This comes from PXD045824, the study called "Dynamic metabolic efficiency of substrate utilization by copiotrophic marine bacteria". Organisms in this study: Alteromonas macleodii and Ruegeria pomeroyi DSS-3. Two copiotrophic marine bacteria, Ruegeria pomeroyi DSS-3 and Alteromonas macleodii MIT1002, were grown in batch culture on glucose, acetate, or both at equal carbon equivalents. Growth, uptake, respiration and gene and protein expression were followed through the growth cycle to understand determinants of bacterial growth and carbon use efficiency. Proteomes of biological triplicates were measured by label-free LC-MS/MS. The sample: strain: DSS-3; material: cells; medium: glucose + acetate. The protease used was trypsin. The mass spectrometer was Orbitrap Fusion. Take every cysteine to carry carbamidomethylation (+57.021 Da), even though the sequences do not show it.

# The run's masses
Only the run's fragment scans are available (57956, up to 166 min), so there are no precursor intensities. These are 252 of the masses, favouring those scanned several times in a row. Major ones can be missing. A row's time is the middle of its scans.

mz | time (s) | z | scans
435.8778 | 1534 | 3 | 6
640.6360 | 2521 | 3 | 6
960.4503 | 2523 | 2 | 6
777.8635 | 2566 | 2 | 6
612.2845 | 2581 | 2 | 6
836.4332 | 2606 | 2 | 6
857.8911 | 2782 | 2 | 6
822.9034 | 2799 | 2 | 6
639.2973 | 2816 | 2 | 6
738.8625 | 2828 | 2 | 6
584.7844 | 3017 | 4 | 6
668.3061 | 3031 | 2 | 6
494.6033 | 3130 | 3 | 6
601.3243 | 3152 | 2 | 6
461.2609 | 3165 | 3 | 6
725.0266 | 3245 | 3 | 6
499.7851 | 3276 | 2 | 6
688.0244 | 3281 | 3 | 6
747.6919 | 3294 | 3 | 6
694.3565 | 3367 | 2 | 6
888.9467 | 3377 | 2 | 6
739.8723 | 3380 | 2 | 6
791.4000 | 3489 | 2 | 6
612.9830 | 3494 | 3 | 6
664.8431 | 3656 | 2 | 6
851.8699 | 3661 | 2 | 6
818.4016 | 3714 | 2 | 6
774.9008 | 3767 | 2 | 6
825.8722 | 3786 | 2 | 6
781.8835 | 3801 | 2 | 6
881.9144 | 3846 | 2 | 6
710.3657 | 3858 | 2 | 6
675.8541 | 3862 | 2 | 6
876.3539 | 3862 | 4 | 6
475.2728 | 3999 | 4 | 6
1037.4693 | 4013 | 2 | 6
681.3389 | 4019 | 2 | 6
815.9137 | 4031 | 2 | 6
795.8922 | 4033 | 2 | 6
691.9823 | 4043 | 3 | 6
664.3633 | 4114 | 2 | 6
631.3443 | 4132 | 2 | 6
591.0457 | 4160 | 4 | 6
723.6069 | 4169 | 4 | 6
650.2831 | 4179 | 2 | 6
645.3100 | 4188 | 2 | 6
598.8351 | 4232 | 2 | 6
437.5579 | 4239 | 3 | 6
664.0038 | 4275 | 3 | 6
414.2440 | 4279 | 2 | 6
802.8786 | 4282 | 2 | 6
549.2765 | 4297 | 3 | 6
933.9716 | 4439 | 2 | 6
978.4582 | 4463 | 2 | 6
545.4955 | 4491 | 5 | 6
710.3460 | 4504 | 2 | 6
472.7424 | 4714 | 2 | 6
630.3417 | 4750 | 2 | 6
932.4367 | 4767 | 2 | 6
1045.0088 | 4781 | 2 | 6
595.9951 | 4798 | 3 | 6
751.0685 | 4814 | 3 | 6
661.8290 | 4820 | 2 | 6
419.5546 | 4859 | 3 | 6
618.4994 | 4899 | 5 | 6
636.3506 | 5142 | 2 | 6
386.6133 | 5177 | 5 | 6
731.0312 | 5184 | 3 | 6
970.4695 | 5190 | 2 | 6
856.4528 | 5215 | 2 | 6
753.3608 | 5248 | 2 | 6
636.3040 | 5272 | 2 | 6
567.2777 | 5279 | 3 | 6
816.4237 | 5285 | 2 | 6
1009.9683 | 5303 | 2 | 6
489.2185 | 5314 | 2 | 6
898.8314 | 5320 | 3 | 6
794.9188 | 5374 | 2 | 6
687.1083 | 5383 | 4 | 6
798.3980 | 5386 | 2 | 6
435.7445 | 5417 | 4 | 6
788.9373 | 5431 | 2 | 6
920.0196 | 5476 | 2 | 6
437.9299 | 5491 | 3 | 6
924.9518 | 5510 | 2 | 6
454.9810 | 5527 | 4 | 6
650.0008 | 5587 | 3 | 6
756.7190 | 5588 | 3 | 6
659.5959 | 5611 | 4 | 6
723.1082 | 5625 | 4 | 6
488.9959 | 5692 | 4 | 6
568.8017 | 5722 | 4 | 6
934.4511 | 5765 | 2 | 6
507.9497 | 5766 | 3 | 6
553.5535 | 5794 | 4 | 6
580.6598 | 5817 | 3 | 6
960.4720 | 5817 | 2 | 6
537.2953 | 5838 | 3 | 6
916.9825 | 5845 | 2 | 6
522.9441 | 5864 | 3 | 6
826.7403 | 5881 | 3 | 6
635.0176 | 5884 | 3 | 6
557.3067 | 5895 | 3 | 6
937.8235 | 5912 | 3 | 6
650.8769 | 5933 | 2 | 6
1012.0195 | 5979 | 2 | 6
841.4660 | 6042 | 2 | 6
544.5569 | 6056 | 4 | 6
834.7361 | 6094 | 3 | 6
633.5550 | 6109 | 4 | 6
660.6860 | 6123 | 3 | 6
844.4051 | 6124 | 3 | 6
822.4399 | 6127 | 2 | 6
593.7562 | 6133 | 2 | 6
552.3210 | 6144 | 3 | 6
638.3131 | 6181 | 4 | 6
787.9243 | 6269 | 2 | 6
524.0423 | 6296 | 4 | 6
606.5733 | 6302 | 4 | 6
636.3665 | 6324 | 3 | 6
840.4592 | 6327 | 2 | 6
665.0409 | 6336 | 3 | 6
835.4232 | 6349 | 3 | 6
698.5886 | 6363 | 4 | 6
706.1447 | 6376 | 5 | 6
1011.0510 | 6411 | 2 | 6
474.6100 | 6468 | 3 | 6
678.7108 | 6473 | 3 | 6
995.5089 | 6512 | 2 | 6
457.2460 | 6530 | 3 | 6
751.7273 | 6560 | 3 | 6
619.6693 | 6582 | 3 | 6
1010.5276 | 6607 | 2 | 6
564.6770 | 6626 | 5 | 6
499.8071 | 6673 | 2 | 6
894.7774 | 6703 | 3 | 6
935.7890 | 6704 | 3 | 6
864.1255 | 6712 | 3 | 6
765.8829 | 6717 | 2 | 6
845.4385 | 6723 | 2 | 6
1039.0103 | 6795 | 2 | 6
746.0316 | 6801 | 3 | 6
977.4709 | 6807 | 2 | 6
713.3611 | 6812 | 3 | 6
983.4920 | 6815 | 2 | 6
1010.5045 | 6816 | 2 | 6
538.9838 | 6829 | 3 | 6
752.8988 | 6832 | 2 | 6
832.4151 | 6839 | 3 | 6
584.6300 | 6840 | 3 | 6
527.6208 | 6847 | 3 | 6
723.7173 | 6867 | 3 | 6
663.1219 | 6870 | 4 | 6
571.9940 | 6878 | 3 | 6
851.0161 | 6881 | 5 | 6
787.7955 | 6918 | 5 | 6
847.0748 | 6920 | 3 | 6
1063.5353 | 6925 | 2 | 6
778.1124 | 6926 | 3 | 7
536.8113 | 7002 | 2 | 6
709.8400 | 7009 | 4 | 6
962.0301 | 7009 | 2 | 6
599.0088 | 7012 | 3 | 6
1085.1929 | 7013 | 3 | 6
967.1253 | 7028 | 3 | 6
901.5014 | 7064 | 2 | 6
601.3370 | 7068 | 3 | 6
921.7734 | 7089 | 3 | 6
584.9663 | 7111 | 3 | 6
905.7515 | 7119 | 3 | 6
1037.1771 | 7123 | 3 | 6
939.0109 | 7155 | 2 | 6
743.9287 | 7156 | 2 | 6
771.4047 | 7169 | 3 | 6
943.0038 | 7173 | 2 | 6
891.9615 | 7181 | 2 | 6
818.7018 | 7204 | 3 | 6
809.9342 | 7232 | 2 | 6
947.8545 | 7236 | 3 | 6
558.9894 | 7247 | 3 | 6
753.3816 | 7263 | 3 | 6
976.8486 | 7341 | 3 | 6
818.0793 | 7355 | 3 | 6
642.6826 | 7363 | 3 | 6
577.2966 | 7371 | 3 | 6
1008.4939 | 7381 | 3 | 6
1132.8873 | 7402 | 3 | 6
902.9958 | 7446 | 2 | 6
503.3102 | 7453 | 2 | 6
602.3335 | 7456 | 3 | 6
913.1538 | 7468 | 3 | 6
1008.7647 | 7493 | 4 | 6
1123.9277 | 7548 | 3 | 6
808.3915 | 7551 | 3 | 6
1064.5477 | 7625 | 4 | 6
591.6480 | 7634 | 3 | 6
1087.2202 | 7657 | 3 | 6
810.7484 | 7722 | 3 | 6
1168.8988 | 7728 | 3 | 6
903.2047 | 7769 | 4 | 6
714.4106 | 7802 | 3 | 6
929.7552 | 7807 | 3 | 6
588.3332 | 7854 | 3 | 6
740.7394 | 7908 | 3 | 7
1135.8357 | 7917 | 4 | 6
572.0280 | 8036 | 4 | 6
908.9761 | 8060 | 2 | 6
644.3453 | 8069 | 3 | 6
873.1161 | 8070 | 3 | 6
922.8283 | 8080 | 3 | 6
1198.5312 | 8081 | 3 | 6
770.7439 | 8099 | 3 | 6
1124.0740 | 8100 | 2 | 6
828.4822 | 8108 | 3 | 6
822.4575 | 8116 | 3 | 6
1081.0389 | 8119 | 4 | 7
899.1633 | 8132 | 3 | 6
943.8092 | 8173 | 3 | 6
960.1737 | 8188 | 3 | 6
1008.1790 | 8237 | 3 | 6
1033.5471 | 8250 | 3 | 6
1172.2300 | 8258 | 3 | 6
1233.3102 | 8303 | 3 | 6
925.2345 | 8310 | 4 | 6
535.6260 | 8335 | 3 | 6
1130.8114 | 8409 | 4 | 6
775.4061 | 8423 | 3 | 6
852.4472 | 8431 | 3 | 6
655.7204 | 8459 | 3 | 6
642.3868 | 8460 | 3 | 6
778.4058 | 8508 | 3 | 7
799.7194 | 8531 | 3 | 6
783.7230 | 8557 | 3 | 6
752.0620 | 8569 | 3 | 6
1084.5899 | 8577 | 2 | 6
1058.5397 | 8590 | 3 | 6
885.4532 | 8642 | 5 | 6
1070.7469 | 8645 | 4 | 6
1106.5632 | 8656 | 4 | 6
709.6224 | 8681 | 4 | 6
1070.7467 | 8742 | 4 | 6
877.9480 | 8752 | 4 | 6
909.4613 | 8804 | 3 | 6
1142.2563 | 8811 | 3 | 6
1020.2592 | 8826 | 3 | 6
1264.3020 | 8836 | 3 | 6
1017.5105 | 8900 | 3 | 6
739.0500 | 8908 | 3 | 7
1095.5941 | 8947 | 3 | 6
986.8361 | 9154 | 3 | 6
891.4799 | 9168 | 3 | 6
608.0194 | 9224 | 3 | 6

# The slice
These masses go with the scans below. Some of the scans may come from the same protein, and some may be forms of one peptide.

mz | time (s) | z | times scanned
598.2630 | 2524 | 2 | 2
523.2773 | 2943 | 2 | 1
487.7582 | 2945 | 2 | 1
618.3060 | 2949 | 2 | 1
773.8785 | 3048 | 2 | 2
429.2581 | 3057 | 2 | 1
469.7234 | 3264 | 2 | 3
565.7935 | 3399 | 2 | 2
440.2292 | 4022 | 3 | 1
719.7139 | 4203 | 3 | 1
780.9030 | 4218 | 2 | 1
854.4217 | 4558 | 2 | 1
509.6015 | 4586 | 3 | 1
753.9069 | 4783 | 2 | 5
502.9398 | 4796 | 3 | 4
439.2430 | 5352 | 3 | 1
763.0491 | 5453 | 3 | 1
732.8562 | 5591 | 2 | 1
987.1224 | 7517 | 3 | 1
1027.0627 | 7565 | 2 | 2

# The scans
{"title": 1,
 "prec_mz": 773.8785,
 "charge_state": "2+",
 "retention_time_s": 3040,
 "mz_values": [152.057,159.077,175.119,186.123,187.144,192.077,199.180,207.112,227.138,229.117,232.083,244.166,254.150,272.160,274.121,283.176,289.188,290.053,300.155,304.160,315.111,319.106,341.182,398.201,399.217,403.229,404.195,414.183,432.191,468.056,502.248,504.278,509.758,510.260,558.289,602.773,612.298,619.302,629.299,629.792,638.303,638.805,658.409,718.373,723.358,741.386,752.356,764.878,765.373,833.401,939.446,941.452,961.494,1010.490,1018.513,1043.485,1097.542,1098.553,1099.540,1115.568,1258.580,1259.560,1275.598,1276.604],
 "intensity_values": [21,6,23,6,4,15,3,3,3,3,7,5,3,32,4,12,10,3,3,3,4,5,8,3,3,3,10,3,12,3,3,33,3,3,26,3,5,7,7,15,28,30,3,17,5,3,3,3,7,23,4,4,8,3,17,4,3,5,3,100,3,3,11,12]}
Explained peaks: 175.12 y1; 304.16 y2; 403.23 y3; 504.28 y4; 619.30 y5; 718.37 y6; 833.40 y7; 961.49 y8; 1018.51 y9; 509.76 y9(2+); 1115.57 y10; 558.29 y10(2+); 1275.60 y11; 638.30 y11(2+); 723.36 y13(2+); 159.08 b2; 272.16 b3; 432.19 b4; 1043.49 b10; 1098.55 y10-NH3; 1258.58 y11-NH3; 629.30 y11-H2O(2+); 629.79 y11-NH3(2+); 254.15 b3-H2O; 414.18 b4-H2O; 244.17 a3; 404.20 a4; 764.88 precursor-H2O(2+); 765.37 precursor-NH3(2+); 186.12 internal GK; 229.12 internal VE; 274.12 internal IC; 283.18 internal PGK; 315.11 internal CPG; 398.20 internal PGKD; 612.30 internal PGKDVD; 510.26 y9(2+) M+1; 638.81 y11(2+) M+1; 1276.60 y11 M+1
ID: TGICPGKDVDTVER
P(correct): 99%
Source protein: Endonuclease III (nth, Q5LMI2)

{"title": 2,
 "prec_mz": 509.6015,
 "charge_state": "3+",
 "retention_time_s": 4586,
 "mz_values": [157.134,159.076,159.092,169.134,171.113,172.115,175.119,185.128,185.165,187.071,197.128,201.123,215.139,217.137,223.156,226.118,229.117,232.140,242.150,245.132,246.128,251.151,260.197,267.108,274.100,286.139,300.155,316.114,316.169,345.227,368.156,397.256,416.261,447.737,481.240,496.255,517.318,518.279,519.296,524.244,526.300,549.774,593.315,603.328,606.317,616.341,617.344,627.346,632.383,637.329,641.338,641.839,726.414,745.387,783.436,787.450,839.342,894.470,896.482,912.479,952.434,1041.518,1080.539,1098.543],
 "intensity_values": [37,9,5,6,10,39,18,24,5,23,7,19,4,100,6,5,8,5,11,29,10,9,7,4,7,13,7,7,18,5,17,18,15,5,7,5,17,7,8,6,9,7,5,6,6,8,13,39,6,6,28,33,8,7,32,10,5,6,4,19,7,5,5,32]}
Explained peaks: 260.20 y2; 397.26 y3; 526.30 y4; 627.35 y5; 726.41 y6; 783.44 y7; 912.48 y8; 1041.52 y9; 1098.54 y10; 549.77 y10(2+); 606.32 y11(2+); 641.84 y12(2+); 245.13 b2; 316.17 b3; 894.47 y8-H2O; 447.74 y8-H2O(2+); 1080.54 y10-H2O; 217.14 a2; 157.13 internal LA-CO; 159.08 internal GE-CO; 171.11 internal LG; 185.13 internal LA; 187.07 internal GE; 201.12 internal VT; 223.16 internal HI-CO; 242.15 internal ALG; 251.15 internal HI; 267.11 internal EH; 286.14 internal EGV; 300.16 internal LGE; 316.11 internal GEE; 368.16 internal TEH; 481.24 internal TEHI
ID: MLALGEEGVTEHIK
P(correct): 99%
Source protein: Endonuclease III (nth, Q5LMI2)

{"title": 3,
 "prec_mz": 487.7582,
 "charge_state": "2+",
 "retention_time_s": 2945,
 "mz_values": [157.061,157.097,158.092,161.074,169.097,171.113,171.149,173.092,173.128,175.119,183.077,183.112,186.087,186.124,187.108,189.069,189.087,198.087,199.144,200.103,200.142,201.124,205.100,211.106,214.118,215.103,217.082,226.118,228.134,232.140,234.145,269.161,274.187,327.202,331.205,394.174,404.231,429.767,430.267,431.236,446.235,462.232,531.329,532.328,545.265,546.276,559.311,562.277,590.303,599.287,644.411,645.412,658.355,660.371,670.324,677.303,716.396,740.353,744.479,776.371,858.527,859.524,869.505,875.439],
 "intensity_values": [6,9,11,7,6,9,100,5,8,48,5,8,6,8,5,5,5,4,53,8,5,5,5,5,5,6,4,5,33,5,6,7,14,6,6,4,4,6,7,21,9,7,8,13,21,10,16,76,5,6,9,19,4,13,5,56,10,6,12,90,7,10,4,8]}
Explained peaks: 175.12 y1; 431.24 y4; 562.28 y5; 677.30 y6; 776.37 y7; 875.44 y8; 199.14 b2; 158.09 y1-NH3; 171.15 a2; 161.07 internal MG-CO; 186.09 internal GQ; 187.11 internal VD-CO; 189.07 internal MG; 200.10 internal QA; 215.10 internal VD
ID: VVVDMGQAR
P(correct): 99%
Source protein: ATP-dependent helicase HrpB (hrpB, Q5LUT1)

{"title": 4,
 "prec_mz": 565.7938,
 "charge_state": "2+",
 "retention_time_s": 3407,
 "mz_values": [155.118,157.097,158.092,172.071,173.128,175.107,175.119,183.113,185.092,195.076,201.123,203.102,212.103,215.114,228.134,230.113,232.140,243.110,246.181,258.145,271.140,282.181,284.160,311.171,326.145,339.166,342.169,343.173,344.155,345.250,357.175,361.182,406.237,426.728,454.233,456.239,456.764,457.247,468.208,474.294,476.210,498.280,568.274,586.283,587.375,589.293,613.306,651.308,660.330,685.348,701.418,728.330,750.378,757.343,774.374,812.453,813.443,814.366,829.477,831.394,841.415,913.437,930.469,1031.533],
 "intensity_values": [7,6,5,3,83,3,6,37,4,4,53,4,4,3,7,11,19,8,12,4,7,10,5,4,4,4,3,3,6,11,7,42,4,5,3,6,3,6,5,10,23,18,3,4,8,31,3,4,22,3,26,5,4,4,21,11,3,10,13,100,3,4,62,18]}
Explained peaks: 175.12 y1; 232.14 y2; 361.18 y3; 476.21 y4; 589.29 y5; 660.33 y6; 774.37 y7; 831.39 y8; 930.47 y9; 201.12 b2; 158.09 y1-NH3; 215.11 y2-NH3; 343.17 y3-H2O; 344.16 y3-NH3; 757.34 y7-NH3; 814.37 y8-NH3; 913.44 y9-NH3; 183.11 b2-H2O; 282.18 b3-H2O; 454.23 b5-NH3; 173.13 a2; 157.10 internal VG; 172.07 internal GN; 243.11 internal GNA; 258.15 internal TVG; 271.14 internal VGN
ID: VTVGNALDEGR
P(correct): 99%
Source protein: Aldehyde dehydrogenase family protein (SPO3382, Q5LN30)
Probable co-eluting peptide: VTTQNLEVVK [z=2] - 246.18 y2; 345.25 y3; 474.29 y4; 587.38 y5; 701.42 y6; 829.48 y7

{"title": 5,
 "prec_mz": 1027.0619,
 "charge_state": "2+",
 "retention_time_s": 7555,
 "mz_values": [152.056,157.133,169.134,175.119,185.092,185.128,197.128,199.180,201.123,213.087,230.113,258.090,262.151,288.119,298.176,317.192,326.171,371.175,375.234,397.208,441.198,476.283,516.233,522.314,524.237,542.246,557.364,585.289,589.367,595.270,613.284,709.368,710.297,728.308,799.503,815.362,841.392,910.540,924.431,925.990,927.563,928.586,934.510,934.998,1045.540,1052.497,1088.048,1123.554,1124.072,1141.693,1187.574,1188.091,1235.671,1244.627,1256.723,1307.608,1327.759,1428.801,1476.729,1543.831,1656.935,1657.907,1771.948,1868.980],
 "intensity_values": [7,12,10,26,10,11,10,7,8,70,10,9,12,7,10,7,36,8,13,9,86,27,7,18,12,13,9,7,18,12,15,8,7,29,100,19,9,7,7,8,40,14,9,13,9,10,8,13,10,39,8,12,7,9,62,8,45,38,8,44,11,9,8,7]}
Explained peaks: 175.12 y1; 262.15 y2; 375.23 y3; 476.28 y4; 589.37 y5; 799.50 y7; 927.56 y8; 1141.69 y10; 1256.72 y11; 1327.76 y12; 1428.80 y13; 1543.83 y14; 1771.95 y16; 1868.98 y17; 935.00 y17(2+); 185.13 b2; 397.21 b4; 910.54 y8-NH3; 925.99 y17-H2O(2+); 157.13 a2; 185.09 internal PD-CO; 201.12 internal LS; 213.09 internal PD; 230.11 internal TQ; 288.12 internal DTA; 326.17 internal LPD; 441.20 internal PDLD; 542.25 internal PDLDT; 613.28 internal PDLDTA
ID: ALPDLDTADLTQPILTLSR
P(correct): 99%
Source protein: L-carnitine dehydrogenase/betainyl-CoA thioesterase (SPO1436, Q5LTH8)

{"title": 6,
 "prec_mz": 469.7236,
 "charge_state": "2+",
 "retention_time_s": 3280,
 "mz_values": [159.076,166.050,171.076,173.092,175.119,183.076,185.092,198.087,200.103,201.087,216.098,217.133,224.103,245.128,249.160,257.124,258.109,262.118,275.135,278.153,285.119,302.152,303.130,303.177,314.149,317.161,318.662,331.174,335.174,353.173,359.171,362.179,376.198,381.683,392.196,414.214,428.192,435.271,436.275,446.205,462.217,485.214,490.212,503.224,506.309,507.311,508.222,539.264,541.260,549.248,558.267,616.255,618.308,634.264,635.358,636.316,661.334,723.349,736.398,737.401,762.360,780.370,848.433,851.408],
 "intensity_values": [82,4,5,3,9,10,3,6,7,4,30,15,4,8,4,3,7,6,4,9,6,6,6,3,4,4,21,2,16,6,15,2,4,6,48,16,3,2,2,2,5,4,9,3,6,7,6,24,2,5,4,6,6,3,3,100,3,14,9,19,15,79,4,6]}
Explained peaks: 278.15 y2; 335.17 y3; 392.20 y4; 539.26 y5; 636.32 y6; 318.66 y6(2+); 723.35 y7; 362.18 y7(2+); 780.37 y8; 851.41 y9; 159.08 b2; 216.10 b3; 303.13 b4; 317.16 y3-H2O; 353.17 y7-H2O(2+); 762.36 y8-H2O; 381.68 y8-H2O(2+); 198.09 b3-H2O; 285.12 b4-H2O; 275.14 a4; 185.09 internal SP; 217.13 internal PF-CO; 245.13 internal PF; 262.12 internal FGG; 302.15 internal PFG; 359.17 internal PFGG; 490.21 internal PFGGM
ID: SAGSPFGGMK
P(correct): 99%
Source protein: Aldehyde dehydrogenase family protein (SPO3382, Q5LN30)

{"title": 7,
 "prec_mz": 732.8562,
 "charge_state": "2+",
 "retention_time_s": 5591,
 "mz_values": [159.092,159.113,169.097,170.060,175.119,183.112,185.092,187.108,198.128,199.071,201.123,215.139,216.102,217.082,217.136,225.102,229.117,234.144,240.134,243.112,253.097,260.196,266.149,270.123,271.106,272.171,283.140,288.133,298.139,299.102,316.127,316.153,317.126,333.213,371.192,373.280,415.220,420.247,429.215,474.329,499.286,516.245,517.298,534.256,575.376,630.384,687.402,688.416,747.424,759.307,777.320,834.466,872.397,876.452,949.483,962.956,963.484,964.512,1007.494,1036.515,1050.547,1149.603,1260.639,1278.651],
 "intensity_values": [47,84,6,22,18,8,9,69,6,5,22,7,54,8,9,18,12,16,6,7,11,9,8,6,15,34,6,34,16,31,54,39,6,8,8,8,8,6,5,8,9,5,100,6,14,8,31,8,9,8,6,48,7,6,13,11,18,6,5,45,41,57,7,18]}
Explained peaks: 175.12 y1; 876.45 y8; 1007.49 y9; 316.13 b3; 288.13 a3
ID: MSPAAMAALAYPDR
P(correct): 55%
Source protein: ATP-dependent helicase HrpB (hrpB, Q5LUT1), if the peptide is right
Probable co-eluting peptide: SVEVSEFGLPSVSK [z=2] - 187.11 b2; 234.14 y2; 316.15 b3; 333.21 y3; 415.22 b4; 420.25 y4; 517.30 y5; 630.38 y6; 687.40 y7; 834.47 y8; 1050.55 y10; 1278.65 y12

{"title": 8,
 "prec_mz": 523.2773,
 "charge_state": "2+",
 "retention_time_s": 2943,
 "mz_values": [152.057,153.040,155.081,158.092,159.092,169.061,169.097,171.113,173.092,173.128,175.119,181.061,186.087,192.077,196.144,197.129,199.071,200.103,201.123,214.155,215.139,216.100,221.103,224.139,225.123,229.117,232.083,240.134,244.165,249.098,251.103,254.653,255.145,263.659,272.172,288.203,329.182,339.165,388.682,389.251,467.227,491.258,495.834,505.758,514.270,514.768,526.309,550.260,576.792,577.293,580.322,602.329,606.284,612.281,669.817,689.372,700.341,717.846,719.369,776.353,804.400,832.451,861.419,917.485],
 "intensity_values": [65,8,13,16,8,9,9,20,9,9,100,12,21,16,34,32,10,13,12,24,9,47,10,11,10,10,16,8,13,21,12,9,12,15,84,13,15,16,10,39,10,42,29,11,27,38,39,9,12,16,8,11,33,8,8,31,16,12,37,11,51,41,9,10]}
Explained peaks: 175.12 y1; 288.20 y2; 389.25 y3; 526.31 y4; 263.66 y4(2+); 689.37 y5; 804.40 y6; 917.49 y7; 158.09 y1-NH3; 254.65 y4-H2O(2+); 255.15 y4-NH3(2+); 224.14 b2-H2O; 225.12 b2-NH3; 339.17 b3-H2O; 214.16 a2; 329.18 a3; 514.27 precursor-H2O(2+)
ID: QLDYHTIR
P(correct): 99%
Source protein: Endonuclease III (nth, Q5LMI2)

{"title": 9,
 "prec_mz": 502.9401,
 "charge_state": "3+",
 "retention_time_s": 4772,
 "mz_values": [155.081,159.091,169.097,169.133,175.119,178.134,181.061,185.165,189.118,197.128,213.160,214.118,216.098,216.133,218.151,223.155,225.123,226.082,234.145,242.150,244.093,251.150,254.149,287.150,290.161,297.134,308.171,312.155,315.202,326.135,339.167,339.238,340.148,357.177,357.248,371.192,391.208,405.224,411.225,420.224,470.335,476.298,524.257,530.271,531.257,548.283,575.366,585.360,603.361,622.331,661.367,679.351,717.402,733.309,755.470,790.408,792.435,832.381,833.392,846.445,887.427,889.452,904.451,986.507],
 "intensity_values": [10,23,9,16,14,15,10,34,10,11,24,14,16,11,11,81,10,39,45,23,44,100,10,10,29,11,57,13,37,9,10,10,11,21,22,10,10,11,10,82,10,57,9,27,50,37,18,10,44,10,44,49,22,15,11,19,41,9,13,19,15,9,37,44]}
Explained peaks: 234.15 y2; 420.22 y3; 548.28 y4; 661.37 y5; 790.41 y6; 904.45 y7; 251.15 b2; 308.17 b3; 405.22 b4; 603.36 b6; 717.40 b7; 846.45 b8; 216.13 y2-H2O; 530.27 y4-H2O; 531.26 y4-NH3; 887.43 y7-NH3; 290.16 b3-H2O; 223.16 a2; 575.37 a6; 155.08 internal GP; 169.13 internal PV-CO; 197.13 internal PV; 214.12 internal VN; 216.10 internal NE-CO; 226.08 internal NE-H2O; 242.15 internal LQ; 244.09 internal NE; 254.15 internal GPV; 339.17 internal NEL-H2O; 357.18 internal NEL; 371.19 internal ELQ; 159.09 immonium W
ID: HIGPVVNELQWSK
P(correct): 99%
Source protein: Aldehyde dehydrogenase family protein (SPO3382, Q5LN30)

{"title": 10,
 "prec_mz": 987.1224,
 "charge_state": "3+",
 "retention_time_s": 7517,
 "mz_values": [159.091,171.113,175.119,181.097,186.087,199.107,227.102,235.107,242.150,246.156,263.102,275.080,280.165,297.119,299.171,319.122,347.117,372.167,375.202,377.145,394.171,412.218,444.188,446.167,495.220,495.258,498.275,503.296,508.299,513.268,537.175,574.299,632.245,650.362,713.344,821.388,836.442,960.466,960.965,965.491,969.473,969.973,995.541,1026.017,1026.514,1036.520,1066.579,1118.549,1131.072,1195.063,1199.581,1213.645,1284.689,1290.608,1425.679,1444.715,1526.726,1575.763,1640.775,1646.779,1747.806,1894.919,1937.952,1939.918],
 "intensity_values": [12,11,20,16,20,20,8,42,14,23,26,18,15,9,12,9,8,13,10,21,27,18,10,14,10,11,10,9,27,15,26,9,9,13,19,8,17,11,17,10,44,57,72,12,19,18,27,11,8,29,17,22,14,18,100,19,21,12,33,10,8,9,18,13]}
Explained peaks: no assignments
ID: none found
A peptide near this m/z would explain some peaks: DFNCWGQLPTVNTPEYAEWFKEAR [z=3] - 175.12 y1; 246.16 y2; 263.10 b2; 375.20 y3; 377.15 b3; 503.30 y4; 537.18 b4; 650.36 y5; 836.44 y6; 1036.52 y8; 1199.58 y9; 1425.68 y11; 1526.73 y12; 1640.78 y13

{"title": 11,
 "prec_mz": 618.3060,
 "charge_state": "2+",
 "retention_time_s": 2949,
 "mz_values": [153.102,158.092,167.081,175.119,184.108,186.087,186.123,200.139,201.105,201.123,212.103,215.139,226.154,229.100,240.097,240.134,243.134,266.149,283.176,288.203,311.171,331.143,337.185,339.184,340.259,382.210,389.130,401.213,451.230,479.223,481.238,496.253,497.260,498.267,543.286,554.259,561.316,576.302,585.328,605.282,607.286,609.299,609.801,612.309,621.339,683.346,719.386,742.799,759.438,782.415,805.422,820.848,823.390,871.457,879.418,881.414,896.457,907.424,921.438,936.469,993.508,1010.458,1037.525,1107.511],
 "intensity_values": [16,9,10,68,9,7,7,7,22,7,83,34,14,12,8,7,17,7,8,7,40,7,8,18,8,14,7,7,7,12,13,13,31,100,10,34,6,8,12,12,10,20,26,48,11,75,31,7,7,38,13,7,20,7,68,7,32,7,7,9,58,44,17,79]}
Explained peaks: 175.12 y1; 288.20 y2; 561.32 y4; 719.39 y6; 879.42 y7; 1010.46 y8; 1107.51 y9; 554.26 y9(2+); 226.15 b2; 158.09 y1-NH3; 339.18 b3-H2O; 609.30 precursor-H2O(2+); 389.13 internal PMC; 609.80 precursor-H2O(2+) M+1
ID: KPMCGTCLIR
P(correct): 99%
Source protein: Endonuclease III (nth, Q5LMI2)
Probable co-eluting peptide: LEPNVANPPER [z=2] - 243.13 b2; 401.21 y3; 498.27 y4; 612.31 y5; 683.35 y6; 782.42 y7; 896.46 y8; 993.51 y9

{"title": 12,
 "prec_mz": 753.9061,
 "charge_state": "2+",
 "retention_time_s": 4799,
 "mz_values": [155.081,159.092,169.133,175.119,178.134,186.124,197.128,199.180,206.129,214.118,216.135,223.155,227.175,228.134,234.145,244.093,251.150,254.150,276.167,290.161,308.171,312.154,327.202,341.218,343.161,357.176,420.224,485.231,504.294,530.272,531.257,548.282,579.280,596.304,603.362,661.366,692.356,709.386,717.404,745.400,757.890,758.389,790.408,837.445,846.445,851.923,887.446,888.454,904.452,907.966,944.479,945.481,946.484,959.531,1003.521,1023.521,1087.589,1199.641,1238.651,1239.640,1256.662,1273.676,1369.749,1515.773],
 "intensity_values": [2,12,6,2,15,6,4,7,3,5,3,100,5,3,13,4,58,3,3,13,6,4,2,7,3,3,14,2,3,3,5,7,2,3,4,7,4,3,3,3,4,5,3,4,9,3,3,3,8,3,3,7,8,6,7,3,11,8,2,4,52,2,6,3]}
Same neutral mass as scan 9, at another charge and at about the same time. Shared peaks include that scan's b7, b8, y2, y3, y4, y5, y6 and y7.
Explained peaks: 234.15 y2; 420.22 y3; 548.28 y4; 661.37 y5; 790.41 y6; 904.45 y7; 1003.52 y8; 1199.64 y10; 1256.66 y11; 1369.75 y12; 251.15 b2; 308.17 b3; 504.29 b5; 603.36 b6; 717.40 b7; 846.45 b8; 959.53 b9; 1087.59 b10; 1273.68 b11; 216.14 y2-H2O; 530.27 y4-H2O; 531.26 y4-NH3; 1238.65 y11-H2O; 1239.64 y11-NH3; 290.16 b3-H2O; 223.16 a2; 745.40 precursor-NH3(2+); 155.08 internal GP; 169.13 internal PV-CO; 186.12 internal VN-CO; 197.13 internal PV; 214.12 internal VN; 244.09 internal NE; 254.15 internal GPV; 343.16 internal VNE; 357.18 internal NEL; 485.23 internal NELQ; 159.09 immonium W
ID: HIGPVVNELQWSK
P(correct): 99%
Source protein: Aldehyde dehydrogenase family protein (SPO3382, Q5LN30)

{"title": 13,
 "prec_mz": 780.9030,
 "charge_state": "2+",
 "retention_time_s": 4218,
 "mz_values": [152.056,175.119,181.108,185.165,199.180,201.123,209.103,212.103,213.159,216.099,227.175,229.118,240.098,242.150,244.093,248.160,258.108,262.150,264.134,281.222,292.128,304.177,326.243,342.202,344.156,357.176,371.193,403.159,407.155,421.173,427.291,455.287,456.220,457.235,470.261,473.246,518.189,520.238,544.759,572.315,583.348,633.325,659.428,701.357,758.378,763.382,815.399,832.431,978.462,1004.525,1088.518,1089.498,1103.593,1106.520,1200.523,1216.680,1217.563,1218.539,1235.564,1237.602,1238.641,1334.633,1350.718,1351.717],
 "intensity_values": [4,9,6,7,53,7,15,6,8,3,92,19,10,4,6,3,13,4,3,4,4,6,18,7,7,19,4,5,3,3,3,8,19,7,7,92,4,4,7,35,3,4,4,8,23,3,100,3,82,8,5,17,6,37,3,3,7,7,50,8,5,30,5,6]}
Explained peaks: 175.12 y1; 262.15 y2; 473.25 y4; 572.32 y5; 701.36 y6; 758.38 y7; 815.40 y8; 978.46 y9; 1106.52 y10; 1235.56 y11; 1334.63 y12; 227.18 b2; 326.24 b3; 455.29 b4; 583.35 b5; 456.22 y4-NH3; 1088.52 y10-H2O; 1089.50 y10-NH3; 544.76 y10-H2O(2+); 1217.56 y11-H2O; 1218.54 y11-NH3; 199.18 a2; 427.29 a4; 185.17 internal LV-CO; 201.12 internal VE-CO; 212.10 internal PN; 213.16 internal LV; 229.12 internal VE; 240.10 internal EQ-H2O; 244.09 internal GGE; 258.11 internal EQ; 264.13 internal QY-CO; 292.13 internal QY; 342.20 internal LVE; 357.18 internal VEQ; 403.16 internal EQY-H2O; 407.16 internal YGGE; 421.17 internal EQY; 470.26 internal LVEQ; 520.24 internal VEQY
ID: ILVEQYGGEVPNSR
P(correct): 99%
Source protein: Endonuclease III (nth, Q5LMI2)
Probable co-eluting peptide: NTQLVLQEETGVTK [z=2] - 216.10 b2; 248.16 y2; 344.16 b3; 763.38 y7; 1004.53 y9; 1103.59 y10; 1216.68 y11

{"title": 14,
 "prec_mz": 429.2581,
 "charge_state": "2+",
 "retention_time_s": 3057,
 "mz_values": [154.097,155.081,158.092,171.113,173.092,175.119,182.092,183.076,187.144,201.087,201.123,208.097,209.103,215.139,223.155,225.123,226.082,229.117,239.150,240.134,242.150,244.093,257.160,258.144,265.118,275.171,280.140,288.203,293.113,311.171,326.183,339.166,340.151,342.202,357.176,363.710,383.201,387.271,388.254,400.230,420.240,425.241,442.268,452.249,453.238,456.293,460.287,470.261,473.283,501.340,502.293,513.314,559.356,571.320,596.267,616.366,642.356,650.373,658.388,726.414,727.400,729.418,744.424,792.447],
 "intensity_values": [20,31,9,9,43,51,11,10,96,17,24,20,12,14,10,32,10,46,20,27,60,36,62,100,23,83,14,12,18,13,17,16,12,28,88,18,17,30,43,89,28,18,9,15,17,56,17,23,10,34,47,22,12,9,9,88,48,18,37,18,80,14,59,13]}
Explained peaks: 275.17 y2; 388.25 y3; 501.34 y4; 616.37 y5; 744.42 y6; 242.15 b2; 357.18 b3; 470.26 b4; 257.16 y2-H2O; 258.14 y2-NH3; 726.41 y6-H2O; 727.40 y6-NH3; 363.71 y6-H2O(2+); 225.12 b2-NH3; 339.17 b3-H2O; 340.15 b3-NH3; 452.25 b4-H2O; 453.24 b4-NH3; 442.27 a4; 342.20 internal DLI
ID: IQDLIQK
P(correct): 99%
Source protein: Aldehyde dehydrogenase family protein (SPO3382, Q5LN30)
Probable co-eluting peptide: AEYEAAHIPGAR [z=3] - 175.12 y1; 201.09 b2; 400.23 y4; 513.31 y5; 650.37 y6; 792.45 y8

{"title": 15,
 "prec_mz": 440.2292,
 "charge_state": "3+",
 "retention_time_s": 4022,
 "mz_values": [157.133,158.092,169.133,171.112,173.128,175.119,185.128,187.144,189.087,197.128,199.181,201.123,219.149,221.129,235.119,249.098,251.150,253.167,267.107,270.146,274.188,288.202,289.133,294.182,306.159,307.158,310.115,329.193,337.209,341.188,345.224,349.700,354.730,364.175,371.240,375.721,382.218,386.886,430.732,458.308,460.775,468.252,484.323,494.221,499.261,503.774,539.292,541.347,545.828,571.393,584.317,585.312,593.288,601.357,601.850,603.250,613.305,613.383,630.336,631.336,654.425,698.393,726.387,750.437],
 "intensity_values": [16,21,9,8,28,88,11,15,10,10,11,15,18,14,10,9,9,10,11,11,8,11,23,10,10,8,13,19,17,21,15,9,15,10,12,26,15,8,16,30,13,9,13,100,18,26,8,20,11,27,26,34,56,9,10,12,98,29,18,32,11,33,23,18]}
Explained peaks: 175.12 y1; 306.16 y2; 494.22 y4; 593.29 y5; 499.26 b4; 613.31 b5; 307.16 b5(2+); 726.39 b6; 158.09 y1-NH3; 289.13 y2-NH3; 253.17 b2-NH3; 585.31 a5; 698.39 a6
ID: IRDNNLVGMMR
P(correct): 99%
Source protein: L-carnitine dehydrogenase/betainyl-CoA thioesterase (SPO1436, Q5LTH8)

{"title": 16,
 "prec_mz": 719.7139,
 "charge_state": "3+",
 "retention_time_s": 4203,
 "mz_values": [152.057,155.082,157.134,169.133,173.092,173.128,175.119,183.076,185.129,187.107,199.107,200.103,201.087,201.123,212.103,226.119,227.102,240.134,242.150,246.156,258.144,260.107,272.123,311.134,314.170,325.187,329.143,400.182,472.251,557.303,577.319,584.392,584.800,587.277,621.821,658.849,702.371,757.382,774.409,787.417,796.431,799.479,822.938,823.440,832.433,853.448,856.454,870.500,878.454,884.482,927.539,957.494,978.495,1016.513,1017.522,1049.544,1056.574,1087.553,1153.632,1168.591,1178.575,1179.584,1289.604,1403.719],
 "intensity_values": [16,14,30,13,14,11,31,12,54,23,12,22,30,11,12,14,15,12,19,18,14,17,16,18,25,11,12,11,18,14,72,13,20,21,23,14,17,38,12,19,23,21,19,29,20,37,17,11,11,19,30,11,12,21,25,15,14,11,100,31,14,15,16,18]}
Explained peaks: 187.11 y2; 584.39 y5; 799.48 y8; 870.50 y9; 927.54 y10; 1056.57 y11; 1153.63 y12; 577.32 y12(2+); 658.85 y13(2+); 1403.72 y14; 702.37 y14(2+); 787.42 y16(2+); 822.94 y17(2+); 185.13 b2; 314.17 b3; 878.45 y18-NH3(2+); 978.50 y20-NH3(2+); 823.44 b9-H2O; 157.13 a2; 173.13 internal LS-CO; 183.08 internal AE-H2O; 199.11 internal PE-CO; 200.10 internal AQ; 201.09 internal AE; 201.12 internal LS; 227.10 internal PE; 240.13 internal GLS-H2O; 242.15 internal AGL; 258.14 internal GLS; 272.12 internal AEA; 311.13 internal EAQ-H2O; 329.14 internal EAQ; 400.18 internal AEAQ
ID: IAEAQAGLSYPEGAGSAIRKPA
P(correct): 99%
Source protein: L-carnitine dehydrogenase/betainyl-CoA thioesterase (SPO1436, Q5LTH8)
Probable co-eluting peptide: ATVPNTVGLPDEAR [z=2] - 173.09 b2; 175.12 y1; 246.16 y2; 587.28 y5; 757.38 y7; 856.45 y8; 957.49 y9; 1168.59 y11

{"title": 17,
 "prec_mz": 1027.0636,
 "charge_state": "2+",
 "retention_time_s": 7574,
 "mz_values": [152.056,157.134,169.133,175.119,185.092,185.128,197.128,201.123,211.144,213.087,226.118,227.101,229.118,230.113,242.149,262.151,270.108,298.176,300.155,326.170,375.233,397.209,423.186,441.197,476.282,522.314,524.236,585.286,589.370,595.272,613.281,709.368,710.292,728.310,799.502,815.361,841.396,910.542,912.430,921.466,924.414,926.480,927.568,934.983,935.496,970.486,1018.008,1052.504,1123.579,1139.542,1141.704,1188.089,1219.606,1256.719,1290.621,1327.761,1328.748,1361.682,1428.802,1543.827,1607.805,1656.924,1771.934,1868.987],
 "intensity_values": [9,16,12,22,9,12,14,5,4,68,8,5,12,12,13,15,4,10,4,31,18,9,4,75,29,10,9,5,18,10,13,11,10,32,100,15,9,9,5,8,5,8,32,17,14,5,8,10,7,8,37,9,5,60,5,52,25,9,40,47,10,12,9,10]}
Same precursor as scan 5 and at about the same time. Recurring here: that scan's y8, y10, y11, y12, y13, y14, y16 and y17.
Explained peaks: 175.12 y1; 262.15 y2; 375.23 y3; 476.28 y4; 589.37 y5; 799.50 y7; 927.57 y8; 1141.70 y10; 1256.72 y11; 1327.76 y12; 1428.80 y13; 1543.83 y14; 1656.92 y15; 1771.93 y16; 1868.99 y17; 185.13 b2; 397.21 b4; 912.43 b9; 910.54 y8-NH3; 926.48 y17-NH3(2+); 157.13 a2; 185.09 internal PD-CO; 201.12 internal LS; 211.14 internal LP; 213.09 internal PD; 226.12 internal QP; 229.12 internal DL; 230.11 internal TQ; 300.16 internal ADL; 326.17 internal LPD; 441.20 internal PDLD; 613.28 internal PDLDTA
ID: ALPDLDTADLTQPILTLSR
P(correct): 99%
Source protein: L-carnitine dehydrogenase/betainyl-CoA thioesterase (SPO1436, Q5LTH8)

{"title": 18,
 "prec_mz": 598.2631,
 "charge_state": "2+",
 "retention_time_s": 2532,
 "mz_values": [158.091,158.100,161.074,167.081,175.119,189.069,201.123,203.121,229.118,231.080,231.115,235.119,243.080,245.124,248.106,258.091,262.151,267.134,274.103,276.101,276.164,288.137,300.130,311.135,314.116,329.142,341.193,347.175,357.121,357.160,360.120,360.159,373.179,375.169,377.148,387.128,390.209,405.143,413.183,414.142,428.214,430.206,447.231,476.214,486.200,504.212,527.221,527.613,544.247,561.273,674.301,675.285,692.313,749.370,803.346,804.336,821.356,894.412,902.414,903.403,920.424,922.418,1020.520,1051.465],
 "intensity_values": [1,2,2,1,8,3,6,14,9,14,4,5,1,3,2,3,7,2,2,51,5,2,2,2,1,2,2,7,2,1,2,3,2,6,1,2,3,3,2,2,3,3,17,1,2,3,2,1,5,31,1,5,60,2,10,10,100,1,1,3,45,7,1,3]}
Explained peaks: 175.12 y1; 262.15 y2; 390.21 y3; 447.23 y4; 561.27 y5; 692.31 y6; 821.36 y7; 920.42 y8; 1051.47 y9; 276.10 b3; 375.17 b4; 504.21 b5; 158.09 y1-NH3; 245.12 y2-NH3; 373.18 y3-NH3; 430.21 y4-NH3; 544.25 y5-NH3; 674.30 y6-H2O; 675.29 y6-NH3; 803.35 y7-H2O; 804.34 y7-NH3; 902.41 y8-H2O; 903.40 y8-NH3; 258.09 b3-H2O; 357.16 b4-H2O; 486.20 b5-H2O; 248.11 a3; 347.18 a4; 476.21 a5; 161.07 internal GM-CO; 189.07 internal GM; 201.12 internal VE-CO; 203.12 internal MV-CO; 229.12 internal VE; 231.12 internal MV; 288.14 internal GMV; 300.13 internal NGQ; 360.16 internal MVE
ID: SGMVEMNGQSR
P(correct): 99%
Source protein: Aldehyde dehydrogenase family protein (SPO3382, Q5LN30)

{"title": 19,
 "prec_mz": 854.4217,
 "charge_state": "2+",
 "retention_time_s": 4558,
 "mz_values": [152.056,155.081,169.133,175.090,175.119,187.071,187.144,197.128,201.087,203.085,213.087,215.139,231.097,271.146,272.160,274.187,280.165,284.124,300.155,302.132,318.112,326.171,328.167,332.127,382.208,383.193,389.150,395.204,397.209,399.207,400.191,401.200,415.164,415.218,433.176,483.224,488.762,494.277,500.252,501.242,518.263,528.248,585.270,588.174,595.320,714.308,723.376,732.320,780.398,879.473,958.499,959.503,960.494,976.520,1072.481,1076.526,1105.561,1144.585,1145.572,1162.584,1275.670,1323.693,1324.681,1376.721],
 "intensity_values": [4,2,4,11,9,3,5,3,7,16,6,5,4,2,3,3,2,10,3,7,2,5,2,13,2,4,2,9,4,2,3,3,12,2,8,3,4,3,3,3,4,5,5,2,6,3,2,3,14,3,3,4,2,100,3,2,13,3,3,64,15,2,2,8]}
Explained peaks: 175.12 y1; 395.20 y3; 494.28 y4; 595.32 y5; 723.38 y6; 780.40 y7; 879.47 y8; 976.52 y9; 488.76 y9(2+); 1105.56 y10; 1162.58 y11; 1275.67 y12; 1376.72 y13; 203.09 b2; 332.13 b3; 433.18 b4; 732.32 b7; 958.50 y9-H2O; 959.50 y9-NH3; 1144.59 y11-H2O; 415.16 b4-H2O; 528.25 b5-H2O; 585.27 b6-H2O; 714.31 b7-H2O; 175.09 a2; 169.13 internal PV-CO; 187.07 internal GE; 187.14 internal TL-CO; 197.13 internal PV; 201.09 internal AE; 213.09 internal ET-H2O; 215.14 internal TL; 231.10 internal ET; 272.16 internal TLG; 284.12 internal GEP; 300.16 internal LGE; 302.13 internal AET; 326.17 internal EPV; 382.21 internal PVGQ; 383.19 internal GEPV; 397.21 internal LGEP; 401.20 internal ETLG; 415.22 internal AETL
ID: MAETLGEPVGQTVGYR
P(correct): 99%
Source protein: ATP-dependent helicase HrpB (hrpB, Q5LUT1)

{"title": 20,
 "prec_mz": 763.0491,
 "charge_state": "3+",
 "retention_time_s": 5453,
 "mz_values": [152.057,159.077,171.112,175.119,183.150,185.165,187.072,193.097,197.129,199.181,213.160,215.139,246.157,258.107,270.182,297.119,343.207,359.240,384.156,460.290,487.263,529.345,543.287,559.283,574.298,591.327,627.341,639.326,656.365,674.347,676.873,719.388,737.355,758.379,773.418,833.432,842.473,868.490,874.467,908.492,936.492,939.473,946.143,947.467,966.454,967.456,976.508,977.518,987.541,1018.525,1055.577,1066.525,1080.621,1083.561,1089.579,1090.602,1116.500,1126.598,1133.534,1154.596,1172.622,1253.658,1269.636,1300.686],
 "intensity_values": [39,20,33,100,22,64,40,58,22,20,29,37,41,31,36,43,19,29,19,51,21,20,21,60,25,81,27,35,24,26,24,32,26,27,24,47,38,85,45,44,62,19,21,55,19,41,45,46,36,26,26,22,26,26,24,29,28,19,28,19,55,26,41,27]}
Explained peaks: 175.12 y1; 246.16 y2; 359.24 y3; 460.29 y4; 591.33 y5; 719.39 y6; 833.43 y7; 947.47 y8; 1018.53 y9; 1133.53 y10; 384.16 b3; 639.33 b5; 936.49 b8; 1083.56 b9; 1154.60 b10; 1269.64 b11; 574.30 y5-NH3; 1116.50 y10-NH3; 1066.53 b9-NH3; 193.10 a2; 1126.60 a10; 258.11 internal ADA
ID: GYYVRPTVFADANNQMTIAR
P(correct): 99%
Source protein: Aldehyde dehydrogenase family protein (SPO3382, Q5LN30)

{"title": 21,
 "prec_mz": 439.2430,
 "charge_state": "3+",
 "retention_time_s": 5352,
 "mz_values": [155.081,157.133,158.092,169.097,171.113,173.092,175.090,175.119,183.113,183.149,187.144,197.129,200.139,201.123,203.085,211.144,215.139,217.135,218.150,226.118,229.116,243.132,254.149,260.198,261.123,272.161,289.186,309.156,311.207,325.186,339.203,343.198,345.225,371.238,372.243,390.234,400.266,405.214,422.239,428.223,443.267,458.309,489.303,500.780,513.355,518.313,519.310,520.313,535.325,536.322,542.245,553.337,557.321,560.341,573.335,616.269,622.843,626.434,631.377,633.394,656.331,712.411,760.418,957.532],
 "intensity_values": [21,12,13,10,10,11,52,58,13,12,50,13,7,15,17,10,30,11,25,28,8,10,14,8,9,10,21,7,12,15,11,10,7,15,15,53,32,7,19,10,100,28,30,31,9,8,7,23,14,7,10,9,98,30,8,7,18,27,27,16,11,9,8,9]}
Explained peaks: 175.12 y1; 345.23 y3; 458.31 y4; 573.34 y5; 443.27 y8(2+); 500.78 y9(2+); 557.32 y10(2+); 622.84 y11(2+); 203.09 b2; 158.09 y1-NH3; 712.41 y6-NH3; 175.09 a2; 428.22 internal DGVR
ID: AMLDGVRDLGLR
P(correct): 99%
Source protein: ATP-dependent helicase HrpB (hrpB, Q5LUT1)
Probable co-eluting peptide: TLGPALEAAVTAAK [z=3] - 215.14 b2; 218.15 y2; 272.16 b3; 289.19 y3; 390.23 y4; 489.30 y5; 553.34 b6; 560.34 y6; 631.38 y7; 760.42 y8

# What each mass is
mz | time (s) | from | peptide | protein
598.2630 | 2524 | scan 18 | SGMVEMNGQSR | Aldehyde dehydrogenase family protein (Q5LN30)
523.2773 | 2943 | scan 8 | QLDYHTIR | nth
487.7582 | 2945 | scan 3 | VVVDMGQAR | hrpB
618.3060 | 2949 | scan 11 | KPMCGTCLIR | nth
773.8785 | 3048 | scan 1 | TGICPGKDVDTVER | nth
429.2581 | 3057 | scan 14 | IQDLIQK | Aldehyde dehydrogenase family protein (Q5LN30)
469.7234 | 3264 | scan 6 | SAGSPFGGMK | Aldehyde dehydrogenase family protein (Q5LN30)
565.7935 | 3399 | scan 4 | VTVGNALDEGR | Aldehyde dehydrogenase family protein (Q5LN30)
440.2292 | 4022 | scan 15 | IRDNNLVGMMR | SPO1436
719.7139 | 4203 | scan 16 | IAEAQAGLSYPEGAGSAIRKPA | SPO1436
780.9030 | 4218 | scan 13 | ILVEQYGGEVPNSR | nth
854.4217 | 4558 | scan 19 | MAETLGEPVGQTVGYR | hrpB
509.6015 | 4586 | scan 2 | MLALGEEGVTEHIK | nth
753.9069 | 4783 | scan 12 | HIGPVVNELQWSK | Aldehyde dehydrogenase family protein (Q5LN30)
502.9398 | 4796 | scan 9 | HIGPVVNELQWSK | Aldehyde dehydrogenase family protein (Q5LN30)
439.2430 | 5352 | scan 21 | AMLDGVRDLGLR | hrpB
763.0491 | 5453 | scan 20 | GYYVRPTVFADANNQMTIAR | Aldehyde dehydrogenase family protein (Q5LN30)
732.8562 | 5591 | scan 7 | MSPAAMAALAYPDR (uncertain) | hrpB, if the peptide is right
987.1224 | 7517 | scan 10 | unknown | -
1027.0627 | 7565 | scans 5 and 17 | ALPDLDTADLTQPILTLSR | SPO1436

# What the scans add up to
- Scans 1, 2, 8, 11 and 13: 5 peptides of Endonuclease III (nth, Q5LMI2). These scans cover residues 4-11, 68-81, 99-112, 152-165 and 195-204 of its 214 residues.
- Scans 3, 19 and 21: 3 peptides of ATP-dependent helicase HrpB (hrpB, Q5LUT1). These scans cover residues 68-83, 289-297 and 625-636 of its 816 residues. Scan 7 may belong here too.
- Scans 4, 6, 9, 12, 14, 18 and 20: 6 peptides of Aldehyde dehydrogenase family protein (SPO3382, Q5LN30). These scans cover residues 309-339, 361-380 and 431-451 of its 479 residues.
- Scans 5, 15, 16 and 17: 3 peptides of L-carnitine dehydrogenase/betainyl-CoA thioesterase (SPO1436, Q5LTH8). These scans cover residues 291-301, 325-343 and 466-487 of its 487 residues.